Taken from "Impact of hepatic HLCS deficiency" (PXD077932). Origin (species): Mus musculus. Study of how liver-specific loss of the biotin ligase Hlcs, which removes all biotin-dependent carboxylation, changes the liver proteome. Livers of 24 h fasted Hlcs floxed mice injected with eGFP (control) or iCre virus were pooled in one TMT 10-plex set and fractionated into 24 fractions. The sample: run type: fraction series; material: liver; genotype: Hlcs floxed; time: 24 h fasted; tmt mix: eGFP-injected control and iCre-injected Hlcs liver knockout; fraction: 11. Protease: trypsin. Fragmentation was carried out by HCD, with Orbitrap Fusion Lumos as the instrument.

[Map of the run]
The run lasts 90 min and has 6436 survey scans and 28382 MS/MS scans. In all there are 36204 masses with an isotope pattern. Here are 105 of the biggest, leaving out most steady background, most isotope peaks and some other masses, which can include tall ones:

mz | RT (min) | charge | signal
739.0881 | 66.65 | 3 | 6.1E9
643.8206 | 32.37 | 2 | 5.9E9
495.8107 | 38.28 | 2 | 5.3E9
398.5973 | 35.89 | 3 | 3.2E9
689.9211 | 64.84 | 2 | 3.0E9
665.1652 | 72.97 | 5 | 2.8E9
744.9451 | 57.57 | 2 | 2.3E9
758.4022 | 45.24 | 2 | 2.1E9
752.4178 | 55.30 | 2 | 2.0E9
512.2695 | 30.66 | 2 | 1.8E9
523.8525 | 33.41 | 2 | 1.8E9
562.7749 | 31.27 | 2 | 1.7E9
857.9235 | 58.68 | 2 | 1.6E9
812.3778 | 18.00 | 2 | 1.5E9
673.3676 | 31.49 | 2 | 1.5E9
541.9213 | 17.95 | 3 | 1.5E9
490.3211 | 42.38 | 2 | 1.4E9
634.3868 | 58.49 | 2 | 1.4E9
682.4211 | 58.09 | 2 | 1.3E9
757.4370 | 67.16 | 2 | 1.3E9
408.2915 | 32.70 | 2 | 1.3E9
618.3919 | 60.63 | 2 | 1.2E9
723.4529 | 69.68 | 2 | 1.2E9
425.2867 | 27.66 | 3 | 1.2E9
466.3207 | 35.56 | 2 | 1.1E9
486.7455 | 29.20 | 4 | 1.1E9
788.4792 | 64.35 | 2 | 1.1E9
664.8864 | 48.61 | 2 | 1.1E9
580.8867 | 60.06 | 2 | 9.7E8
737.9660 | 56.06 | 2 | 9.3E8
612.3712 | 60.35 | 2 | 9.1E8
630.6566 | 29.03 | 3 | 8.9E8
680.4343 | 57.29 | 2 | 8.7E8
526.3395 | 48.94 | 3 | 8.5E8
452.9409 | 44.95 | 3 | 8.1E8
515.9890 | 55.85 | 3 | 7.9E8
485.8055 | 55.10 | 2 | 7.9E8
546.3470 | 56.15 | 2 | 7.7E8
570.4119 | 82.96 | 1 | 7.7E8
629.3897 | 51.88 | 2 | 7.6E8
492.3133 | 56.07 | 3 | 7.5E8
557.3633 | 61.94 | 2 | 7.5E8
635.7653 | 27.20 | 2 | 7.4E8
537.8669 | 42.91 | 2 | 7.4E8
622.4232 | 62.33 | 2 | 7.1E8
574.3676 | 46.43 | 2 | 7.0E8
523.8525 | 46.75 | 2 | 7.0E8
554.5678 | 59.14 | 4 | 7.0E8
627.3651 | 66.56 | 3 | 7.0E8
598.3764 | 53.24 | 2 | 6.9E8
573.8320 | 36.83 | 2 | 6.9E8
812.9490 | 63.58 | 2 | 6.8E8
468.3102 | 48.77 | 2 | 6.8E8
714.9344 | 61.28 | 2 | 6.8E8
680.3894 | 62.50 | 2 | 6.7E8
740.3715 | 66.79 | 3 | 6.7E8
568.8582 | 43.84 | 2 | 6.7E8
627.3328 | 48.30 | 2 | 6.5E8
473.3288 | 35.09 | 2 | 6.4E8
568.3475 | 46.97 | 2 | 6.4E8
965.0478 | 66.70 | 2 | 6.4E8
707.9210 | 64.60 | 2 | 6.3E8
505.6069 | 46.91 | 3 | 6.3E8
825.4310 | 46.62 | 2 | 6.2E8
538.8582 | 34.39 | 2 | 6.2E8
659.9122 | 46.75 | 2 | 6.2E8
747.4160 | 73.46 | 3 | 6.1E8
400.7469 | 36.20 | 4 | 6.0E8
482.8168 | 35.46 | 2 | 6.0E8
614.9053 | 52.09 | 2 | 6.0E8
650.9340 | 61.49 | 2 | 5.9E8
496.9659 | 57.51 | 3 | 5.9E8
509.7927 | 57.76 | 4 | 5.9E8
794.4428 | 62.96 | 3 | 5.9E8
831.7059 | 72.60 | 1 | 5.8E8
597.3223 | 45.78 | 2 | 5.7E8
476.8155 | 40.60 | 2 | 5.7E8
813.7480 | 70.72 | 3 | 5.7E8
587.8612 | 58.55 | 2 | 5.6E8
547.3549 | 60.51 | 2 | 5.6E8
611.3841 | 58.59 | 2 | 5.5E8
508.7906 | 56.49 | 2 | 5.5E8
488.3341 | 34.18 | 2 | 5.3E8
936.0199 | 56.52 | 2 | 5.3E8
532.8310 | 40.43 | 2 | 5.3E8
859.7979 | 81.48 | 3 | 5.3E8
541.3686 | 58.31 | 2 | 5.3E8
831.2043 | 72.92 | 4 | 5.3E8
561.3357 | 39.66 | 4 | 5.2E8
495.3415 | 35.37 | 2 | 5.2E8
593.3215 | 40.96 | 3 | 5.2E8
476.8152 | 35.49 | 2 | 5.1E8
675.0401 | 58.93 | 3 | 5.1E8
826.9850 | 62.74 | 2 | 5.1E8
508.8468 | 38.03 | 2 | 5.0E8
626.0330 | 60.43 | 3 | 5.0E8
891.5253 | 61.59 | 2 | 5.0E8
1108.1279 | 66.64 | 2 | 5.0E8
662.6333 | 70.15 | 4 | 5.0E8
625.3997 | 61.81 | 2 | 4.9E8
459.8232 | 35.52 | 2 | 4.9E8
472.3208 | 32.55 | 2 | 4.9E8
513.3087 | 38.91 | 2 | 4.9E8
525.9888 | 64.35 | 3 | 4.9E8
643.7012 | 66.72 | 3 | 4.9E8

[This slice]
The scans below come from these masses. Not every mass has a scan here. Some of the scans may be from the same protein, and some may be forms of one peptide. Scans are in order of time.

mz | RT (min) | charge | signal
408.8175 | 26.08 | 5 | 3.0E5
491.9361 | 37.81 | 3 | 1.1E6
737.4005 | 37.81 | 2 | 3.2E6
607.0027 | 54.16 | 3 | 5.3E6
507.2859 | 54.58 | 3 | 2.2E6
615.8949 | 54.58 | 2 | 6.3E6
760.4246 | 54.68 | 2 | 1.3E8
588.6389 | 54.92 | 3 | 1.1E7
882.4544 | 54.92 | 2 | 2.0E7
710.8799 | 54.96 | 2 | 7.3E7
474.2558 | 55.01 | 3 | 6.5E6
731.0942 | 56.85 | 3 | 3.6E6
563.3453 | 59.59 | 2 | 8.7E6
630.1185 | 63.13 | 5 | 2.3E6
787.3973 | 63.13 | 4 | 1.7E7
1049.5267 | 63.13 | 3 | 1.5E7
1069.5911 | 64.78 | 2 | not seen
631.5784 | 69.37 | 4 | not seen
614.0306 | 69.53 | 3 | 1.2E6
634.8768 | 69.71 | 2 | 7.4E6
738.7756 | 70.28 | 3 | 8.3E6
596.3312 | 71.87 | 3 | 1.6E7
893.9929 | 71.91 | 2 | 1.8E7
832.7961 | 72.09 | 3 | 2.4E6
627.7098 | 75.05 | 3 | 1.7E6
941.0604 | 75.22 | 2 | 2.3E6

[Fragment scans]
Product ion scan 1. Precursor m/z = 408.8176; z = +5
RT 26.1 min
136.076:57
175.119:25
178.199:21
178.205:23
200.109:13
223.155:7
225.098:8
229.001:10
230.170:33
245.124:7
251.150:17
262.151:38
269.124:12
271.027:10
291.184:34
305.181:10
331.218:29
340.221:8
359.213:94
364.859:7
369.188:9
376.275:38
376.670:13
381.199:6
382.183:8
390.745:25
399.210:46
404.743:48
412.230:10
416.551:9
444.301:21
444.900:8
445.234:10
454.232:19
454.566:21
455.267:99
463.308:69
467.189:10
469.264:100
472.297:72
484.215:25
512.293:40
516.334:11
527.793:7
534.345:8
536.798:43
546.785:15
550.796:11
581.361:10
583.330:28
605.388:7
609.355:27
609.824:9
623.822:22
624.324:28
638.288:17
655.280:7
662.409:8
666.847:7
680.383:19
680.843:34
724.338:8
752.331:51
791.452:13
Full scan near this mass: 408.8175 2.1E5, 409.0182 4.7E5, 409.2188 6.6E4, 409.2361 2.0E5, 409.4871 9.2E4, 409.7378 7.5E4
Candidates, best first:
#1 [TMT6plex]-ELHPDRDPGNPALHSR [0.99]
Fragment annotation: y1 175.119, y3^2+ 200.109, cleaved tag 230.170, y2-NH3 245.124, y2 262.151, internal PGN 269.124, b3^2+ 305.181, a1 331.218, b1 359.213, b7^3+ 364.859, internal PDR 369.188, y3-H2O 381.199, y3-NH3 382.183, y3 399.210, a2 444.301, b10^3+ 454.232, b10^3+ isotope 454.566, b2 472.297, internal PDRD 484.215, y4 512.293, b7^2+ 546.785, a3 581.361, y5 583.330, b3 609.355, b9^2+ 623.822, b9^2+ isotope 624.324, internal PDRDPG 638.288, y6 680.383, b10^2+ 680.843

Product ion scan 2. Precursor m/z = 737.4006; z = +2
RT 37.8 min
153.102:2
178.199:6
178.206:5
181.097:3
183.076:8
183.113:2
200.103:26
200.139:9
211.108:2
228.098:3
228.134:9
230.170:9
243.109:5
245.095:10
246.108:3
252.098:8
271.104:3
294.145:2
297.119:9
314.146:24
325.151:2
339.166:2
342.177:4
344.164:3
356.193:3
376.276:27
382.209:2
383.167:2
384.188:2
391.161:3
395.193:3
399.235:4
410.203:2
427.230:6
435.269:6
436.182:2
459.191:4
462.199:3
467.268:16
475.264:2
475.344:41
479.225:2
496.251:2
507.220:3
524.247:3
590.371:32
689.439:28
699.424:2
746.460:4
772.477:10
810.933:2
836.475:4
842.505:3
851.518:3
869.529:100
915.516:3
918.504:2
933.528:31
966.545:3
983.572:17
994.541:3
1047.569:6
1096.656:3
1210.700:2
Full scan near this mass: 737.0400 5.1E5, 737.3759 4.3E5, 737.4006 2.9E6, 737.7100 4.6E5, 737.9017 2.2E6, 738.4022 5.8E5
Candidates, best first:
#1 AQNLNPM[Oxidation]VDVK[TMT6plex] [0.99]
Fragment annotation: b2-NH3 183.076, b2 200.103, internal NL-CO 200.139, internal NL 228.134, cleaved tag 230.170, internal QN 243.109, internal PM[Oxidation] 245.095, b3-NH3 297.119, b3 314.146, internal NLN 342.177, internal PM[Oxidation]V 344.164, internal QNL 356.193, y1 376.276, a4 399.235, b4-NH3 410.203, b4 427.230, y6-CH4SO^2+ 435.269, internal PM[Oxidation]VD 459.191, y6^2+ 467.268, y2 475.344, b5-NH3 524.247, y3 590.371, y4 689.439, y5-CH4SO 772.477, y5 836.475, y6-CH4SO 869.529, y6-H2O 915.516, y6 933.528, y7-CH4SO 983.572, y7 1047.569, y8-CH4SO 1096.656, y9-CH4SO 1210.700

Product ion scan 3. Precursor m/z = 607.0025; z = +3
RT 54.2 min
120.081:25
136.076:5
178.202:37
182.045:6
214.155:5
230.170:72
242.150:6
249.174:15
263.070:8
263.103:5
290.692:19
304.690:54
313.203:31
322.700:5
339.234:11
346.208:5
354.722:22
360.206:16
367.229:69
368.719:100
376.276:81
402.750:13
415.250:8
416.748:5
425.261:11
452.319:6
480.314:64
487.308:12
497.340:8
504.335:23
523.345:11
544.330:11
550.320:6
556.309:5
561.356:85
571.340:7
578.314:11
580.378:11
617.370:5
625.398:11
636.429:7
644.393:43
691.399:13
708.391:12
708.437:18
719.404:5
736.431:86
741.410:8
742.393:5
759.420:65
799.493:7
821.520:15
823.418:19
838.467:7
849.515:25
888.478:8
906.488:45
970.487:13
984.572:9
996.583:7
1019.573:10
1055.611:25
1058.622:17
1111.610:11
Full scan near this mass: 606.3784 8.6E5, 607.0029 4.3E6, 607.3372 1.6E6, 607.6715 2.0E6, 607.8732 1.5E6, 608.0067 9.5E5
Candidates, best first:
#1 [TMT6plex]-HLQQLFDM[Oxidation]GQK[TMT6plex] [0.99]
Fragment annotation: imm(F) 120.081, internal LQ-CO 214.155, cleaved tag 230.170, internal LQ 242.150, internal DM[Oxidation] 263.070, internal FD 263.103, b3^2+ 304.690, a1 339.234, b4-NH3^2+ 360.206, b1 367.229, b4^2+ 368.719, y1 376.276, b5-NH3^2+ 416.748, b5^2+ 425.261, a2 452.319, b2 480.314, y2-NH3 487.308, y2 504.335, y3-NH3 544.330, b7^2+ 556.309, y3 561.356, a3 580.378, y4-CH4SO 644.393, y4 708.391, a4 708.437, b4-NH3 719.404, b4 736.431, y5-CH4SO 759.420, a5 821.520, y5 823.418, b5 849.515, y6-CH4SO 906.488, y6 970.487, b6 996.583, y7-CH4SO 1019.573, b7 1111.610

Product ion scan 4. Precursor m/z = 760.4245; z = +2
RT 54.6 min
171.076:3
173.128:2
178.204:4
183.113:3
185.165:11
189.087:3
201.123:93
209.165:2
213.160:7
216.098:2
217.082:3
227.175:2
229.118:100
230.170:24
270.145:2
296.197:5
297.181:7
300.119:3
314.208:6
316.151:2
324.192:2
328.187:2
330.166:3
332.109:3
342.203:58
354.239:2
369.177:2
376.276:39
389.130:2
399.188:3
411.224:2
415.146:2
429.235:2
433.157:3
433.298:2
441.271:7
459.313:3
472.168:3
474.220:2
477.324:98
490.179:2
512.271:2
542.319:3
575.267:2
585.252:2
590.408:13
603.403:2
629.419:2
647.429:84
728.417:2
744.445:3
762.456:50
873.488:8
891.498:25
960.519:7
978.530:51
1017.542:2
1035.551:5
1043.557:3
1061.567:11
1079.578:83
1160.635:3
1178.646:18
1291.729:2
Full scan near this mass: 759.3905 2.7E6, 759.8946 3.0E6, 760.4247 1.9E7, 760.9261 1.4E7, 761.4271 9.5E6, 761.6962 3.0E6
Candidates, best first:
#1 DILVTSEDGITK[TMT6plex] [0.99]
Fragment annotation: internal TS-H2O 171.076, internal LV-CO 185.165, internal TS 189.087, a2 201.123, internal LV 213.160, internal SE 217.082, internal IL 227.175, b2 229.118, cleaved tag 230.170, a3 314.208, b3-H2O 324.192, internal SED 332.109, b3 342.203, y1 376.276, internal SEDG 389.130, internal TSED 433.157, b4 441.271, y2-H2O 459.313, y2 477.324, b5 542.319, y3 590.408, y4-H2O 629.419, y4 647.429, y5-H2O 744.445, y5 762.456, y6-H2O 873.488, y6 891.498, y7-H2O 960.519, y7 978.530, y8-H2O 1061.567, y8 1079.578, y9-H2O 1160.635, y9 1178.646, y10 1291.729

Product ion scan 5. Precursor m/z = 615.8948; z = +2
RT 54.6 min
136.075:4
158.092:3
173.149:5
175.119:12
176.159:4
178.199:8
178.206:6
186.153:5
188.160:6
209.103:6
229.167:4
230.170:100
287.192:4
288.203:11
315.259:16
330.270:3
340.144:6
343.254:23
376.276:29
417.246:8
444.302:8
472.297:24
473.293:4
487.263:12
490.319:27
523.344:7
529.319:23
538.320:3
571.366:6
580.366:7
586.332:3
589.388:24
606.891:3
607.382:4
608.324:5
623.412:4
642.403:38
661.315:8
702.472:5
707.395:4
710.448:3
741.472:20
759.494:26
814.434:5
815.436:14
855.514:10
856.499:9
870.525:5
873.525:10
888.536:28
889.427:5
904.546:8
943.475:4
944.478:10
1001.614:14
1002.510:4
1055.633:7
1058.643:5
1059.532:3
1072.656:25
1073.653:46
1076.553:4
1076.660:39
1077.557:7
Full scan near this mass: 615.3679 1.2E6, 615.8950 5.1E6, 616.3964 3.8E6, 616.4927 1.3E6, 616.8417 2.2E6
Candidates, best first:
#1 [TMT6plex]-LEGIVNK[TMT6plex] [0.99]
Fragment annotation: cleaved tag 230.170, a1 315.259, b1 343.254, y1 376.276, a2 444.302, b2 472.297, y2-NH3 473.293, y2 490.319, b3 529.319, y3 589.388, prec-H2O^2+ 606.891, prec-NH3^2+ 607.382, b4 642.403, y4 702.472, b5 741.472, y5 759.494, b6 855.514, y6-H2O 870.525, y6 888.536
Probable second peptide in the scan: [TMT6plex]-LLDEDEIR (2+), giving y1 175.119, y2 288.203, y3 417.246, b3 571.366, y5 661.315, b5 815.436, y7 889.427, b6 944.478

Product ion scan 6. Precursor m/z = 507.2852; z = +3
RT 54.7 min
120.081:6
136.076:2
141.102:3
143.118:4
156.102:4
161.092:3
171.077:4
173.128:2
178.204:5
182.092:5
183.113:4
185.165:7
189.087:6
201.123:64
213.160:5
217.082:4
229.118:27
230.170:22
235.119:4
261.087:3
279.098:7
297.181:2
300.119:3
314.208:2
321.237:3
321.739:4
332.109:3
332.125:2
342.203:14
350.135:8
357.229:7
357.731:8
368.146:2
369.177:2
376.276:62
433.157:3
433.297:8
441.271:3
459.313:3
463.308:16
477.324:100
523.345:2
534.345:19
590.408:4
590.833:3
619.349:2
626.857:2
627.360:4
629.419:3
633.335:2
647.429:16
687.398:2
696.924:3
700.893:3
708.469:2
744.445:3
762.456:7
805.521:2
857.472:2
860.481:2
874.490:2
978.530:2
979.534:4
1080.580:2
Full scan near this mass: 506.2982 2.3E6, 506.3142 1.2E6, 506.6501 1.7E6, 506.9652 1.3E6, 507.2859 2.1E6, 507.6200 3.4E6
Same neutral mass as scan 4, in a different charge state and at about the same time. Shared peaks include scan 4's b3, b4, y1, y2, y3, y4, y5 and y7.
Candidates, best first:
#1 DILVTSEDGITK[TMT6plex] [0.99]
Fragment annotation: internal TS-CO 161.092, internal TS-H2O 171.077, internal LV-CO 185.165, internal TS 189.087, a2 201.123, internal LV 213.160, internal SE 217.082, b2 229.118, cleaved tag 230.170, a3 314.208, internal SED 332.109, b3 342.203, y1 376.276, internal TSED 433.157, b4 441.271, y2-H2O 459.313, y2 477.324, y3 590.408, y4-H2O 629.419, y4 647.429, y5-H2O 744.445, y5 762.456, y7 978.530

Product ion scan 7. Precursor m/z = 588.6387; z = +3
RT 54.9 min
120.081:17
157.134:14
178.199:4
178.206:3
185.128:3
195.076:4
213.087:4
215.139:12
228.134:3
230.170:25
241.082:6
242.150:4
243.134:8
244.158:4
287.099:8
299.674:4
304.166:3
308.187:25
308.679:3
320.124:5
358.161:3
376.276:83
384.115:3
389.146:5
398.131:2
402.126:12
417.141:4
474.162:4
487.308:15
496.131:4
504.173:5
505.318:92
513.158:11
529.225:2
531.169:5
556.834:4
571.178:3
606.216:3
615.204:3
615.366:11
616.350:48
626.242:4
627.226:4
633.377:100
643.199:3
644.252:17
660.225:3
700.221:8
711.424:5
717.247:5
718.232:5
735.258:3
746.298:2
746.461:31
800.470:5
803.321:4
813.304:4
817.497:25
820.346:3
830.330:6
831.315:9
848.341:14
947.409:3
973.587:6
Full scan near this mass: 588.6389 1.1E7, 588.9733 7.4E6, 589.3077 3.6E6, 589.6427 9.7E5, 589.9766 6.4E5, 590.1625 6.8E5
Candidates, best first:
#1 IEDGNDFGVAIQEK[TMT6plex] [0.99]
Fragment annotation: imm(F) 120.081, internal AI-CO 157.134, internal AI 185.128, a2 215.139, internal GVA 228.134, cleaved tag 230.170, internal IQ 242.150, b2 243.134, y2-H2O^2+ 244.158, internal DGN 287.099, internal FGV 304.166, y3-H2O^2+ 308.187, y3-NH3^2+ 308.679, internal DFG 320.124, b3 358.161, y1 376.276, internal DGND 402.126, y2-H2O 487.308, y2 505.318, b5 529.225, y3-H2O 615.366, y3-NH3 616.350, b6-H2O 626.242, b6-NH3 627.226, y3 633.377, b6 644.252, y4 746.461, y5-NH3 800.470, y5 817.497, a8 820.346, b8-H2O 830.330, b8-NH3 831.315, b8 848.341, b9 947.409, y7 973.587

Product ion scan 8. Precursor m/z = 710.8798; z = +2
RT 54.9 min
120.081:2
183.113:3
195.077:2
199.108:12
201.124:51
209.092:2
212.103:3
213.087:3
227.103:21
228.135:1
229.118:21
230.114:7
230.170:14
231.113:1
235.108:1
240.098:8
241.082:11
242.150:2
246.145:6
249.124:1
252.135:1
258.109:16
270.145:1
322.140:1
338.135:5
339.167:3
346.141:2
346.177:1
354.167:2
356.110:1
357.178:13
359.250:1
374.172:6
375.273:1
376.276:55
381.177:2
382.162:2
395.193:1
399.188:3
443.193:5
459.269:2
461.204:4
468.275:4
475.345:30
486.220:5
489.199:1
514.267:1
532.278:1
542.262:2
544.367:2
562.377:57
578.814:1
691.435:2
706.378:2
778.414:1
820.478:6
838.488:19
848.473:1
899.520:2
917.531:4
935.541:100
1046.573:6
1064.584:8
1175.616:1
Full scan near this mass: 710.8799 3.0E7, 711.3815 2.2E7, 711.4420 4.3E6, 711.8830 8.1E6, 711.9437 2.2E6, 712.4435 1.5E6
Candidates, best first:
#1 DLQEPEFSVK[TMT6plex] [0.99]
Fragment annotation: imm(F) 120.081, internal EP-CO 199.108, a2 201.124, internal EP-H2O 209.092, internal EP 227.103, b2 229.118, internal QE-CO 230.114, cleaved tag 230.170, internal FS 235.108, internal QE-H2O 240.098, internal LQ 242.150, internal QE 258.109, b3-H2O 339.167, b3 357.178, y1-NH3 359.250, internal PEF 374.172, y1 376.276, y6-H2O^2+ 459.269, internal PEFS 461.204, y6^2+ 468.275, y2 475.345, b4 486.220, y3-H2O 544.367, y3 562.377, y4-H2O 691.435, y5-H2O 820.478, y5 838.488, y6-H2O 917.531, y6 935.541, y7-H2O 1046.573, y7 1064.584, y8-NH3 1175.616

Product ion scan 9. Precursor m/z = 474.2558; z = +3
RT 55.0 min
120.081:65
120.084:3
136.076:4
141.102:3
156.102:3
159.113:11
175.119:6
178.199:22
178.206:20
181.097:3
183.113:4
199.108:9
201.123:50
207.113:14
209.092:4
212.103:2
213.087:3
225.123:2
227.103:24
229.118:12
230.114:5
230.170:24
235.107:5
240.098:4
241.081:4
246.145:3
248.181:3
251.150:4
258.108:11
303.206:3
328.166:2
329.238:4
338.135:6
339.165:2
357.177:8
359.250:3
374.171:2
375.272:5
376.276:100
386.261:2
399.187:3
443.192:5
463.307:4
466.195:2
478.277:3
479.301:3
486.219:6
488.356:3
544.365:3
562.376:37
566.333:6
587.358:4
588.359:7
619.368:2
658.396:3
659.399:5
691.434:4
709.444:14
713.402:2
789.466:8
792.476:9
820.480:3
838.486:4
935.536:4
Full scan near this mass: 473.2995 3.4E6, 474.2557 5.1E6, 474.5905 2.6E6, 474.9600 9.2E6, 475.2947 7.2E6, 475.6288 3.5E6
The same neutral mass as scan 8, in a different charge state and at about the same time. Recurring here: scan 8's b2, b3, b4, y1, y3, y5 and y6.
Candidates, best first:
#1 DLQEPEFSVK[TMT6plex] [0.99]
Fragment annotation: imm(F) 120.081, internal EP-CO 199.108, a2 201.123, internal FS-CO 207.113, internal EP-H2O 209.092, internal EP 227.103, b2 229.118, internal QE-CO 230.114, cleaved tag 230.170, internal FS 235.107, internal QE-H2O 240.098, internal QE 258.108, b3-H2O 339.165, b3 357.177, y1-NH3 359.250, internal PEF 374.171, y1 376.276, b4 486.219, y3-H2O 544.365, y3 562.376, y4-H2O 691.434, y4 709.444, y5-H2O 820.480, y5 838.486, y6 935.536

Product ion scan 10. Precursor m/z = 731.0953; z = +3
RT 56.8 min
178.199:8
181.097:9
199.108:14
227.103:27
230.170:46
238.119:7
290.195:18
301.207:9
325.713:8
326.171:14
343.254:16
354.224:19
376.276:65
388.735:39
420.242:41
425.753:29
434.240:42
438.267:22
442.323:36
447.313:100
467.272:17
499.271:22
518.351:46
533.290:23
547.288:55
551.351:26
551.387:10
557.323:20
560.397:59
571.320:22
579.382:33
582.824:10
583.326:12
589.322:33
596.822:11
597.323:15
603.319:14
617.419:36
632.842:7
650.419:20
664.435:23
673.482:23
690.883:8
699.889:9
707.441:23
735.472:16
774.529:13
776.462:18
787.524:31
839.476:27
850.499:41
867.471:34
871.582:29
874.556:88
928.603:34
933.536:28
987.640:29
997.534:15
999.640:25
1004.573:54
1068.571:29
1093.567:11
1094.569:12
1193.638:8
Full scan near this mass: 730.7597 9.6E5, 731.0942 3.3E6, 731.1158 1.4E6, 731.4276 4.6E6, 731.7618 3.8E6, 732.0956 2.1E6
Candidates, best first:
#1 [TMT6plex]-IVHAGC[Carbamidomethyl]PEVAGPTLLAK[TMT6plex] [0.99]
Fragment annotation: internal PT-H2O 181.097, internal PT 199.108, internal PE 227.103, cleaved tag 230.170, b3^2+ 290.195, b4^2+ 325.713, internal PEV 326.171, b1 343.254, b5^2+ 354.224, y1 376.276, b6^2+ 434.240, b2 442.323, y2 447.313, b8^2+ 547.288, a3 551.387, y3 560.397, b3 579.382, b9^2+ 596.822, b9^2+ isotope 597.323, b4 650.419, y4 673.482, b5 707.441, y5 774.529, a6 839.476, b6 867.471, y6 871.582, y7 928.603, y8 999.640, b8 1093.567, b8 isotope 1094.569
Probable second peptide in the scan: [TMT6plex]-AHLLADM[Oxidation]AHISGLVAAK[TMT6plex] (3+), giving b2 438.267, y3 518.351, b3 551.351, y4 617.419, b4 664.435, b5 735.472, y6 787.524, b6 850.499, y7 874.556, y8 987.640, b7 997.534, b8 1068.571

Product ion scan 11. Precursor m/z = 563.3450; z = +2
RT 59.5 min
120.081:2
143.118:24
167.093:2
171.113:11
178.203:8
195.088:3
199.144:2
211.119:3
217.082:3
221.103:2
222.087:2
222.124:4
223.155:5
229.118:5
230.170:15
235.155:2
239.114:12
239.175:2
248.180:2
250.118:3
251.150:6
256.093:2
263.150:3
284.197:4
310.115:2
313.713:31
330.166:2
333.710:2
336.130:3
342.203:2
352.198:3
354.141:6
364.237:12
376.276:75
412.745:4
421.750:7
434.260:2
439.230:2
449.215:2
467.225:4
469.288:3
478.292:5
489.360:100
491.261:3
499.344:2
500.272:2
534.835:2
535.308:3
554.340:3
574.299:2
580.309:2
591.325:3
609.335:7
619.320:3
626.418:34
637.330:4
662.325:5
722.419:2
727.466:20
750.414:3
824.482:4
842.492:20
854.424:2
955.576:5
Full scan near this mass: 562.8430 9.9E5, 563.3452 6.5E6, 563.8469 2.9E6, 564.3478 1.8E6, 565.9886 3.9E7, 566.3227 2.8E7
Candidates, best first: no reliable match

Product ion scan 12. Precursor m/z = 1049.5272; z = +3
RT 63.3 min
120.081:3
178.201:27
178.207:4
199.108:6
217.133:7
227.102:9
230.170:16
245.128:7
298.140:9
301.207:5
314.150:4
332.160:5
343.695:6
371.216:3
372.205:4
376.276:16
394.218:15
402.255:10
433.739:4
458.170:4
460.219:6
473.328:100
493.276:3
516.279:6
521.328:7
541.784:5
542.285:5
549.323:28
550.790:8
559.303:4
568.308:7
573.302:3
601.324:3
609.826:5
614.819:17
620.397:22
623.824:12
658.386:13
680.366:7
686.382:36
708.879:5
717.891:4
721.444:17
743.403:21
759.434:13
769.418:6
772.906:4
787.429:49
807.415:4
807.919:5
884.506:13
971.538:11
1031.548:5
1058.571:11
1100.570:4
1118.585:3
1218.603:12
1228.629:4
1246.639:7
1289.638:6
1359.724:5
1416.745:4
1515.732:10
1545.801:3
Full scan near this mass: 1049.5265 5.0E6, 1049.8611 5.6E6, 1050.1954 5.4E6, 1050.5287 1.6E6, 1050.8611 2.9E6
Candidates, best first:
#1 [TMT6plex]-ATFHTPFSQLGQSPEAC[Carbamidomethyl]SSYTFPK[TMT6plex] [0.99]
Fragment annotation: imm(F) 120.081, internal TP 199.108, internal PF-CO 217.133, internal PE 227.102, cleaved tag 230.170, internal PF 245.128, internal PEA 298.140, b1 301.207, internal PFS-H2O 314.150, internal PFS 332.160, b4^2+ 343.695, y1 376.276, b5^2+ 394.218, b2 402.255, b6-H2O^2+ 433.739, internal PEAC[Carbamidomethyl] 458.170, internal PFSQ 460.219, y2 473.328, b7^2+ 516.279, a3 521.328, b3 549.323, b8-H2O^2+ 550.790, internal PFSQL 573.302, b9-H2O^2+ 614.819, y3 620.397, b9^2+ 623.824, a4 658.386, b10^2+ 680.366, b4 686.382, b11^2+ 708.879, y4 721.444, a5 759.434, b5-H2O 769.418, b12^2+ 772.906, b5 787.429, b13-H2O^2+ 807.415, b13-H2O^2+ isotope 807.919, y5 884.506, y6 971.538, b7 1031.548, y7 1058.571, b8-H2O 1100.570, b8 1118.585, y8 1218.603, b9-H2O 1228.629, b9 1246.639, y9 1289.638, b10 1359.724, b11 1416.745, y11 1515.732

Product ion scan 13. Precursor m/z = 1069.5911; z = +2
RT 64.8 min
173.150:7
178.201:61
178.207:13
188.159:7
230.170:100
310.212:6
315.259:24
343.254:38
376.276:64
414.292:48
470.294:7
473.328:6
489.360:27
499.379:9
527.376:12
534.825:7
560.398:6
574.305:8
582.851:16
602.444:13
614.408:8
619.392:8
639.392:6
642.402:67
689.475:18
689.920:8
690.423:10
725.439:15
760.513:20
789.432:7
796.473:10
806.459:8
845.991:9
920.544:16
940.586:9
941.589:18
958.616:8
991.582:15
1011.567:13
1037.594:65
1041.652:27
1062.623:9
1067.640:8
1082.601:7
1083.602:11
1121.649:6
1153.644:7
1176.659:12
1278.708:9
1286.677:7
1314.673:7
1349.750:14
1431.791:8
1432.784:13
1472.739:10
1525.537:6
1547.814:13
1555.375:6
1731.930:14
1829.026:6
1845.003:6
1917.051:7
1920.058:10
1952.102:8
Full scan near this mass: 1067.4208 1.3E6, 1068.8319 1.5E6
Candidates, best first:
#1 [TMT6plex]-LALDM[Oxidation]ATNAAC[Carbamidomethyl]ASLLK[TMT6plex] with an M+1 precursor [0.98]
Fragment annotation: cleaved tag 230.170, a1 315.259, b1 343.254, y1 376.276, b2 414.292, y2 489.360, a3 499.379, b3 527.376, y3 602.444, a4 614.408, b4 642.402, y4 689.475, b5-CH4SO 725.439, y5 760.513, b5 789.432, b6-CH4SO 796.473, y6 920.544, y7 991.582, b8-CH4SO 1011.567, y8 1062.623, b9-CH4SO 1082.601, b9-CH4SO isotope 1083.602, b10-CH4SO 1153.644, y9 1176.659, y12-CH4SO 1431.791, y12-CH4SO isotope 1432.784

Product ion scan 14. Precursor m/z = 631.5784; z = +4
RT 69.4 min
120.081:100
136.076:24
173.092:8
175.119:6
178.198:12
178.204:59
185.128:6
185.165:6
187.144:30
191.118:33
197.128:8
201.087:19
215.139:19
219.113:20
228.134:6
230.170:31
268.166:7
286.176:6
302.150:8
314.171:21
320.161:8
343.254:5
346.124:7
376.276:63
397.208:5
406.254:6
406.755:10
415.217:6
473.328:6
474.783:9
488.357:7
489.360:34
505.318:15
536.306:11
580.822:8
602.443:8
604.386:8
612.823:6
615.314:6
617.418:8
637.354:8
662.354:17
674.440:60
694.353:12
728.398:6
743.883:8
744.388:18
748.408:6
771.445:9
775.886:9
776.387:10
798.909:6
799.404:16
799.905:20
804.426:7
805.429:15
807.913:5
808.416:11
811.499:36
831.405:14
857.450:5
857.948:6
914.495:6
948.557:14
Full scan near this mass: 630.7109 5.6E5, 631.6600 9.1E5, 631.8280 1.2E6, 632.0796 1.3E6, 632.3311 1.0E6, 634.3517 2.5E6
Candidates, best first:
#1 FATLAELVQYYM[Oxidation]EHHGQLK[TMT6plex] [0.99]
Fragment annotation: imm(F) 120.081, imm(Y) 136.076, internal AT 173.092, internal LA 185.128, internal TL-CO 187.144, a2 191.118, internal TL-H2O 197.128, internal AE 201.087, internal TL 215.139, b2 219.113, internal VQ 228.134, cleaved tag 230.170, internal ATL-H2O 268.166, internal ATL 286.176, b3-H2O 302.150, internal LAE 314.171, b3 320.161, y1 376.276, y5^2+ 406.254, internal TLAE 415.217, y6^2+ 474.783, y2 489.360, y8-CH4SO^2+ 580.822, y8^2+ 612.823, b6-H2O 615.314, y3 617.418, y9-CH4SO^2+ 662.354, y4 674.440, y9^2+ 694.353, b7-H2O 728.398, y10-CH4SO^2+ 743.883, y10^2+ 775.886, y10^2+ isotope 776.387, y5 811.499, y11-NH3^2+ 831.405, y6 948.557

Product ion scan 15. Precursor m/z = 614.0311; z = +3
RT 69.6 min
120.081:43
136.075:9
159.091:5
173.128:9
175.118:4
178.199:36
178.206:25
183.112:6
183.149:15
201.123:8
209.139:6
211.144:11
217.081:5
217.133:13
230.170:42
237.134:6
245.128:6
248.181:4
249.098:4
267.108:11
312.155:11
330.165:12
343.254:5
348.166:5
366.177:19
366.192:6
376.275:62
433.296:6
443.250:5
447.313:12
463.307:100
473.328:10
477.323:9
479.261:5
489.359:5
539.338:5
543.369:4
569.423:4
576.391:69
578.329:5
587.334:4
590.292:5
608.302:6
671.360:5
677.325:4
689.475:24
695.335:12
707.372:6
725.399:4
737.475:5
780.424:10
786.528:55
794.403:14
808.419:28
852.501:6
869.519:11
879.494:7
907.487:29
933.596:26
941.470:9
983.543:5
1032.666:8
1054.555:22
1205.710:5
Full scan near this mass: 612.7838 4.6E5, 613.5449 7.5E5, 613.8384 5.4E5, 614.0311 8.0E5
Candidates, best first:
#1 LSELVEHVFPLLSK[TMT6plex] [0.99]
Fragment annotation: imm(F) 120.081, a2 173.128, b2-H2O 183.112, internal PL-CO 183.149, b2 201.123, internal HV-CO 209.139, internal PL 211.144, internal SE 217.081, internal FP-CO 217.133, cleaved tag 230.170, internal HV 237.134, internal FP 245.128, internal EH-H2O 249.098, internal EH 267.108, b3-H2O 312.155, b3 330.165, internal VEH-H2O 348.166, internal VEH 366.177, y1 376.275, b4 443.250, y2 463.307, internal LVEH 479.261, y3 576.391, b6 671.360, y4 689.475, a7 780.424, y5 786.528, b7 808.419, a8 879.494, b8 907.487, y6 933.596, y7 1032.666, b9 1054.555

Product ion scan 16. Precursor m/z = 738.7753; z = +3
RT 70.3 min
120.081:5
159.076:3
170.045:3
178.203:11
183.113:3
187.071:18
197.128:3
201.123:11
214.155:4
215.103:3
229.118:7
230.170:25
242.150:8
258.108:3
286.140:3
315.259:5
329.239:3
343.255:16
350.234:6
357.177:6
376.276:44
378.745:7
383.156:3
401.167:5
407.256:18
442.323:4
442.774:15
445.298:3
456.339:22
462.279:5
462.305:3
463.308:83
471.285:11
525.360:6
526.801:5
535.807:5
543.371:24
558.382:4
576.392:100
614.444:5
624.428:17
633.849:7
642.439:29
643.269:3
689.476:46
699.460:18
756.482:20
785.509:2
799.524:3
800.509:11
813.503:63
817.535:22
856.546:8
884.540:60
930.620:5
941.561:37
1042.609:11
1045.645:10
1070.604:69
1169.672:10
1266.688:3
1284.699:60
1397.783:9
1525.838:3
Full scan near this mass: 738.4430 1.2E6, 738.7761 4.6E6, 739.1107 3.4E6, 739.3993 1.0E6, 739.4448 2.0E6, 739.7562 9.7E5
Candidates, best first:
#1 [TMT6plex]-ILSVGGGAGEVDLQILSK[TMT6plex] [0.99]
Fragment annotation: internal GE-CO 159.076, internal LS-H2O 183.113, internal GE 187.071, internal LS 201.123, internal LQ-CO 214.155, internal VD 215.103, internal EV 229.118, cleaved tag 230.170, internal LQ 242.150, internal AGE 258.108, internal GEV 286.140, a1 315.259, b1 343.255, internal DLQ 357.177, y1 376.276, internal GEVD 401.167, y2-H2O 445.298, b2 456.339, y2 463.308, b3-H2O 525.360, b3 543.371, y3-H2O 558.382, y3 576.392, a4 614.444, b4-H2O 624.428, b4 642.439, y4 689.476, b5 699.460, b6 756.482, a7 785.509, y5-H2O 799.524, y5-NH3 800.509, b7 813.503, y5 817.535, a8 856.546, b8 884.540, y6 930.620, b9 941.561, a10 1042.609, y7 1045.645, b10 1070.604, b11 1169.672, b12-H2O 1266.688, b12 1284.699, b13 1397.783, b14 1525.838

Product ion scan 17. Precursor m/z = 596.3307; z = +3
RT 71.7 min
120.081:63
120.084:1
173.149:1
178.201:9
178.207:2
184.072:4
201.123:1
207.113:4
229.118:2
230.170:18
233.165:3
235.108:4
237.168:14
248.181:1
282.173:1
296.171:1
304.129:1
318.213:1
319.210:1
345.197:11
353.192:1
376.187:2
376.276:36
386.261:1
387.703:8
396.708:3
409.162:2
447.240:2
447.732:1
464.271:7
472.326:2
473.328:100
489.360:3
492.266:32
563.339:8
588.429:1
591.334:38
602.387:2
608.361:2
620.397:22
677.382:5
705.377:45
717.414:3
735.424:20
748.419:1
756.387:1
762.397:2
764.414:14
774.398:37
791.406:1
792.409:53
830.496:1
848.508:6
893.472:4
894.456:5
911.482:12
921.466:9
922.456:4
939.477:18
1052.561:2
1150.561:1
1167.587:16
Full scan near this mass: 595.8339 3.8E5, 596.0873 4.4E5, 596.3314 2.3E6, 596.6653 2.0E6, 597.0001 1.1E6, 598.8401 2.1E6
Candidates, best first:
#1 [TMT6plex]-DFVNSFIDFPK[TMT6plex] [0.99]
Fragment annotation: imm(F) 120.081, internal ID-CO 201.123, internal SF-CO 207.113, internal ID 229.118, cleaved tag 230.170, internal SF 235.108, y2^2+ 237.168, b1 345.197, internal FID 376.187, y1 376.276, a2 464.271, y2 473.328, b2 492.266, a3 563.339, b3 591.334, y3-H2O 602.387, y3 620.397, a4 677.382, b4 705.377, y4-H2O 717.414, y4 735.424, a5 764.414, b5-H2O 774.398, b5 792.409, y5-H2O 830.496, y5 848.508, a6 911.482, b6-H2O 921.466, b6-NH3 922.456, b6 939.477, b7 1052.561, b8-NH3 1150.561, b8 1167.587

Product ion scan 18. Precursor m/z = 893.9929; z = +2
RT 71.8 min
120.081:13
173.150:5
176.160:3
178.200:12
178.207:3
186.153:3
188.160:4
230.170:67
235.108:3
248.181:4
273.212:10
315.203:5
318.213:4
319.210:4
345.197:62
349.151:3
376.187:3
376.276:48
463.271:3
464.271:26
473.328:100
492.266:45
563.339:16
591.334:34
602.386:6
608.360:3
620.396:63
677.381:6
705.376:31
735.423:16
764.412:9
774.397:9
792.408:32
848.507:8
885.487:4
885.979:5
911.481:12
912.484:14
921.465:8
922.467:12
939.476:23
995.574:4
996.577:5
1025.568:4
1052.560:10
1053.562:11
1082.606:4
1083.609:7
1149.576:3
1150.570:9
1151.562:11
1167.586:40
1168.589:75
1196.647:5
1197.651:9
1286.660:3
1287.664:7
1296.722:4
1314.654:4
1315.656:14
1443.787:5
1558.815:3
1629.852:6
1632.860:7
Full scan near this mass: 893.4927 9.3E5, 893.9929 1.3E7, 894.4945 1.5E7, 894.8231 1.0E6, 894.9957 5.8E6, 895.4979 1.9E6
The same neutral mass as scan 17, in a different charge state and at about the same time. Recurring here: scan 17's b6, b7, b8, y1, y2, y3, y4 and y5.
Candidates, best first:
#1 [TMT6plex]-DFVNSFIDFPK[TMT6plex] [0.99]
Fragment annotation: imm(F) 120.081, cleaved tag 230.170, internal SF 235.108, b1 345.197, internal NSF 349.151, internal FID 376.187, y1 376.276, a2 464.271, y2 473.328, b2 492.266, a3 563.339, b3 591.334, y3-H2O 602.386, y3 620.396, a4 677.381, b4 705.376, y4 735.423, a5 764.412, b5-H2O 774.397, b5 792.408, y5 848.507, prec-NH3^2+ 885.487, a6 911.481, a6 isotope 912.484, b6-H2O 921.465, b6 939.476, y6 995.574, b7 1052.560, b7 isotope 1053.562, y7 1082.606, b8-H2O 1149.576, b8-NH3 1150.570, b8 1167.586, y8 1196.647, a9 1286.660, b9 1314.654

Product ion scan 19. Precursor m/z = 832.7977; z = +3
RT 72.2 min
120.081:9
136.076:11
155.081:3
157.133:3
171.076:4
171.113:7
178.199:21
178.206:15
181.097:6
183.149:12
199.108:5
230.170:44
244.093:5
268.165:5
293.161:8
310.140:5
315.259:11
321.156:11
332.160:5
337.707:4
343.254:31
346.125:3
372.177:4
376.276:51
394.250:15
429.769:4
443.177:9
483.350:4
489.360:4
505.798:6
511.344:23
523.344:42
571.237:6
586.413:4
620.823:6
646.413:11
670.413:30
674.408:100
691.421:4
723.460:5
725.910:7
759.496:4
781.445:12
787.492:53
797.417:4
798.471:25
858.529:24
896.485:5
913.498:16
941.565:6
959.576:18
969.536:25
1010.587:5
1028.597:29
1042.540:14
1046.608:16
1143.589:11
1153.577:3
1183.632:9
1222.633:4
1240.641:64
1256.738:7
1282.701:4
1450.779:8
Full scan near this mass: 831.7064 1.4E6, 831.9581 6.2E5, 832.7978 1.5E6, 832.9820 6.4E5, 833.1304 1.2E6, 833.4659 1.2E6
Candidates, best first:
#1 [TMT6plex]-LPAYLATSPIPTEDQFFK[TMT6plex] [0.99]
Fragment annotation: imm(F) 120.081, imm(Y) 136.076, internal PT-CO 171.113, internal PT-H2O 181.097, internal PT 199.108, cleaved tag 230.170, internal DQ 244.093, a1 315.259, internal PAY 332.160, b1 343.254, internal TED 346.125, y1 376.276, internal PTED 443.177, a3 483.350, b3 511.344, y2 523.344, internal PTEDQ 571.237, y8^2+ 620.823, a4 646.413, y3 670.413, b4 674.408, a5 759.496, y4-NH3 781.445, b5 787.492, y4 798.471, b6 858.529, y5 913.498, b7-H2O 941.565, b7 959.576, b8-H2O 1028.597, y6 1042.540, b8 1046.608, y7 1143.589, y8-H2O 1222.633, y8 1240.641, b10 1256.738, y10 1450.779

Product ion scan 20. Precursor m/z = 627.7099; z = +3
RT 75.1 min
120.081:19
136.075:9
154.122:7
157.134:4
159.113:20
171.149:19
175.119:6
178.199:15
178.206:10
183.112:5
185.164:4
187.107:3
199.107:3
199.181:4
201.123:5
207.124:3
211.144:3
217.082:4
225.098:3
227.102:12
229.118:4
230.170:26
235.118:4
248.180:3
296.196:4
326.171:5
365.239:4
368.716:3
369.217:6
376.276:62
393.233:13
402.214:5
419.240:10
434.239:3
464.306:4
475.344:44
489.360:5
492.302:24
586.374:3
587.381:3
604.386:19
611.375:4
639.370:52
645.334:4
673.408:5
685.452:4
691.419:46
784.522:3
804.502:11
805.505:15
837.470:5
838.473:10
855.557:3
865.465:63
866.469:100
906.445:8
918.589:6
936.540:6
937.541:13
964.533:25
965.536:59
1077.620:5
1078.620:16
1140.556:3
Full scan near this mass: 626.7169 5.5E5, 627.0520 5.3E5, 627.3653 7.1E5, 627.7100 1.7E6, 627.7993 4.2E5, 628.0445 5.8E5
Candidates, best first:
#1 [TMT6plex]-YVFPEVLLSEVK[TMT6plex] [0.99]
Fragment annotation: imm(F) 120.081, imm(Y) 136.075, internal LS-H2O 183.112, internal PE-CO 199.107, internal LS 201.123, internal SE 217.082, internal PE 227.102, internal EV 229.118, cleaved tag 230.170, internal PEV 326.171, a1 365.239, y1 376.276, b1 393.233, a2 464.306, y2 475.344, b2 492.302, y3-H2O 586.374, y3 604.386, a3 611.375, b3 639.370, y4-H2O 673.408, y4 691.419, y5 804.502, a5 837.470, b5 865.465, a6 936.540, b6 964.533, b7 1077.620

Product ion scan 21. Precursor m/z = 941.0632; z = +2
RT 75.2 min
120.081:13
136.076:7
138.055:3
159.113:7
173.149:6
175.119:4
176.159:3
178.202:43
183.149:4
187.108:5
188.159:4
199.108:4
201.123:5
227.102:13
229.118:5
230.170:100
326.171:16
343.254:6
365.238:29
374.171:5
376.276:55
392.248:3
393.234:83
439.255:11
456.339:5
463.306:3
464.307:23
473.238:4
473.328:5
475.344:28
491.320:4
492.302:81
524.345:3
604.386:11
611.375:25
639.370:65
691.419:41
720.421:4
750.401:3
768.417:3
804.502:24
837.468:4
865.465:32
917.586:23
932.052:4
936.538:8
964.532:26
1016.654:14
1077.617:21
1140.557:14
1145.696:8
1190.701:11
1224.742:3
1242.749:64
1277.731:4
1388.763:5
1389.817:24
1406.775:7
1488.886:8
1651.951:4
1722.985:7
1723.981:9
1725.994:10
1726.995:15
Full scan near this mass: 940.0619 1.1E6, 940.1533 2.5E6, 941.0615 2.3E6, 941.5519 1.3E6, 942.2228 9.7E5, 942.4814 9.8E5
The same neutral mass as scan 20, in a different charge state and at about the same time. Recurring here: that scan's b5, b6, b7, y1, y2, y3, y4 and y5.
Candidates, best first:
#1 [TMT6plex]-YVFPEVLLSEVK[TMT6plex] [0.99]
Fragment annotation: imm(F) 120.081, imm(Y) 136.076, internal PE-CO 199.108, internal LS 201.123, internal PE 227.102, internal EV 229.118, cleaved tag 230.170, internal PEV 326.171, a1 365.238, internal FPE 374.171, y1 376.276, b1 393.234, internal PEVL 439.255, a2 464.307, internal VFPE 473.238, y2 475.344, b2 492.302, y3 604.386, a3 611.375, b3 639.370, y4 691.419, y5 804.502, a5 837.468, b5 865.465, y6 917.586, prec-H2O^2+ 932.052, a6 936.538, b6 964.532, y7 1016.654, b7 1077.617, y8 1145.696, b8 1190.701, y9-H2O 1224.742, y9 1242.749, b9 1277.731, b10-H2O 1388.763, y10 1389.817, b10 1406.775, y11 1488.886

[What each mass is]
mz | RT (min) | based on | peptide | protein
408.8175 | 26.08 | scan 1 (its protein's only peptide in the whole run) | [TMT6plex]-ELHPDRDPGNPALHSR | Dnajc4 (rests on one peptide)
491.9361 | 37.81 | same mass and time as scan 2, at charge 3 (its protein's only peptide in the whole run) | AQNLNPM[Oxidation]VDVK[TMT6plex] | Sae1 (rests on one peptide)
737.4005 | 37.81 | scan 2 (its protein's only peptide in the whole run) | AQNLNPM[Oxidation]VDVK[TMT6plex] | Sae1 (rests on one peptide)
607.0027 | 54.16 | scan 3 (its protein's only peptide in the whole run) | [TMT6plex]-HLQQLFDM[Oxidation]GQK[TMT6plex] | Hykk (rests on one peptide)
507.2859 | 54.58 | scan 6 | DILVTSEDGITK[TMT6plex] | Eci2 (or a close relative)
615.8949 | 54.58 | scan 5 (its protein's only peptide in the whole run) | [TMT6plex]-LEGIVNK[TMT6plex] | Psmd1 (rests on one peptide)
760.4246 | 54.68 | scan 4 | DILVTSEDGITK[TMT6plex] | Eci2 (or a close relative)
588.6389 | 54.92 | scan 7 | IEDGNDFGVAIQEK[TMT6plex] | Psme2
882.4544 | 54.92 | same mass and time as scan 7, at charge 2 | IEDGNDFGVAIQEK[TMT6plex] | Psme2
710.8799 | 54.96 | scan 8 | DLQEPEFSVK[TMT6plex] | Hnmt
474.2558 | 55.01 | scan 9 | DLQEPEFSVK[TMT6plex] | Hnmt
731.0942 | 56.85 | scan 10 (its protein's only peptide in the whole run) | [TMT6plex]-IVHAGC[Carbamidomethyl]PEVAGPTLLAK[TMT6plex] | L3hypdh (rests on one peptide)
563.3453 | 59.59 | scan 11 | unknown | -
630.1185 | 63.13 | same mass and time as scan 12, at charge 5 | [TMT6plex]-ATFHTPFSQLGQSPEAC[Carbamidomethyl]SSYTFPK[TMT6plex] | Eci2
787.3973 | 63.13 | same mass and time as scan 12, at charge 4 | [TMT6plex]-ATFHTPFSQLGQSPEAC[Carbamidomethyl]SSYTFPK[TMT6plex] | Eci2
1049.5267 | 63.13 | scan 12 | [TMT6plex]-ATFHTPFSQLGQSPEAC[Carbamidomethyl]SSYTFPK[TMT6plex] | Eci2
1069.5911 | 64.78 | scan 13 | [TMT6plex]-LALDM[Oxidation]ATNAAC[Carbamidomethyl]ASLLK[TMT6plex] with an M+1 precursor | Ostf1
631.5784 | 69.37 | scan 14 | FATLAELVQYYM[Oxidation]EHHGQLK[TMT6plex] | Ptpn11
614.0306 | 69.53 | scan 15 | LSELVEHVFPLLSK[TMT6plex] | Lpin2
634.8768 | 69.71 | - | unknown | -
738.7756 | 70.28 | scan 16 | [TMT6plex]-ILSVGGGAGEVDLQILSK[TMT6plex] | Hnmt
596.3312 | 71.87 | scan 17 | [TMT6plex]-DFVNSFIDFPK[TMT6plex] | Eci2
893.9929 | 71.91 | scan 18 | [TMT6plex]-DFVNSFIDFPK[TMT6plex] | Eci2
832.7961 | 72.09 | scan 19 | [TMT6plex]-LPAYLATSPIPTEDQFFK[TMT6plex] | Lpin2
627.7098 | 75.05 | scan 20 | [TMT6plex]-YVFPEVLLSEVK[TMT6plex] | Vnn1
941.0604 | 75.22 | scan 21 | [TMT6plex]-YVFPEVLLSEVK[TMT6plex] | Vnn1

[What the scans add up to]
- Scans 4, 6, 12, 17 and 18: 3 peptides of Enoyl-CoA delta isomerase 2 (Eci2, Q9WUR2). These scans cover residues 139-150, 223-233 and 263-286 of its 391 residues. 1 of the peptides could also come from a close relative.
- Scans 8, 9 and 16: 2 peptides of Histamine N-methyltransferase (Hnmt, Q91VF2). These scans cover residues 56-73 and 266-275 of its 295 residues.
- Scans 15 and 19: 2 peptides of Phosphatidate phosphatase LPIN2 (Lpin2, Q99PI5). These scans cover residues 99-116 and 850-863 of its 893 residues.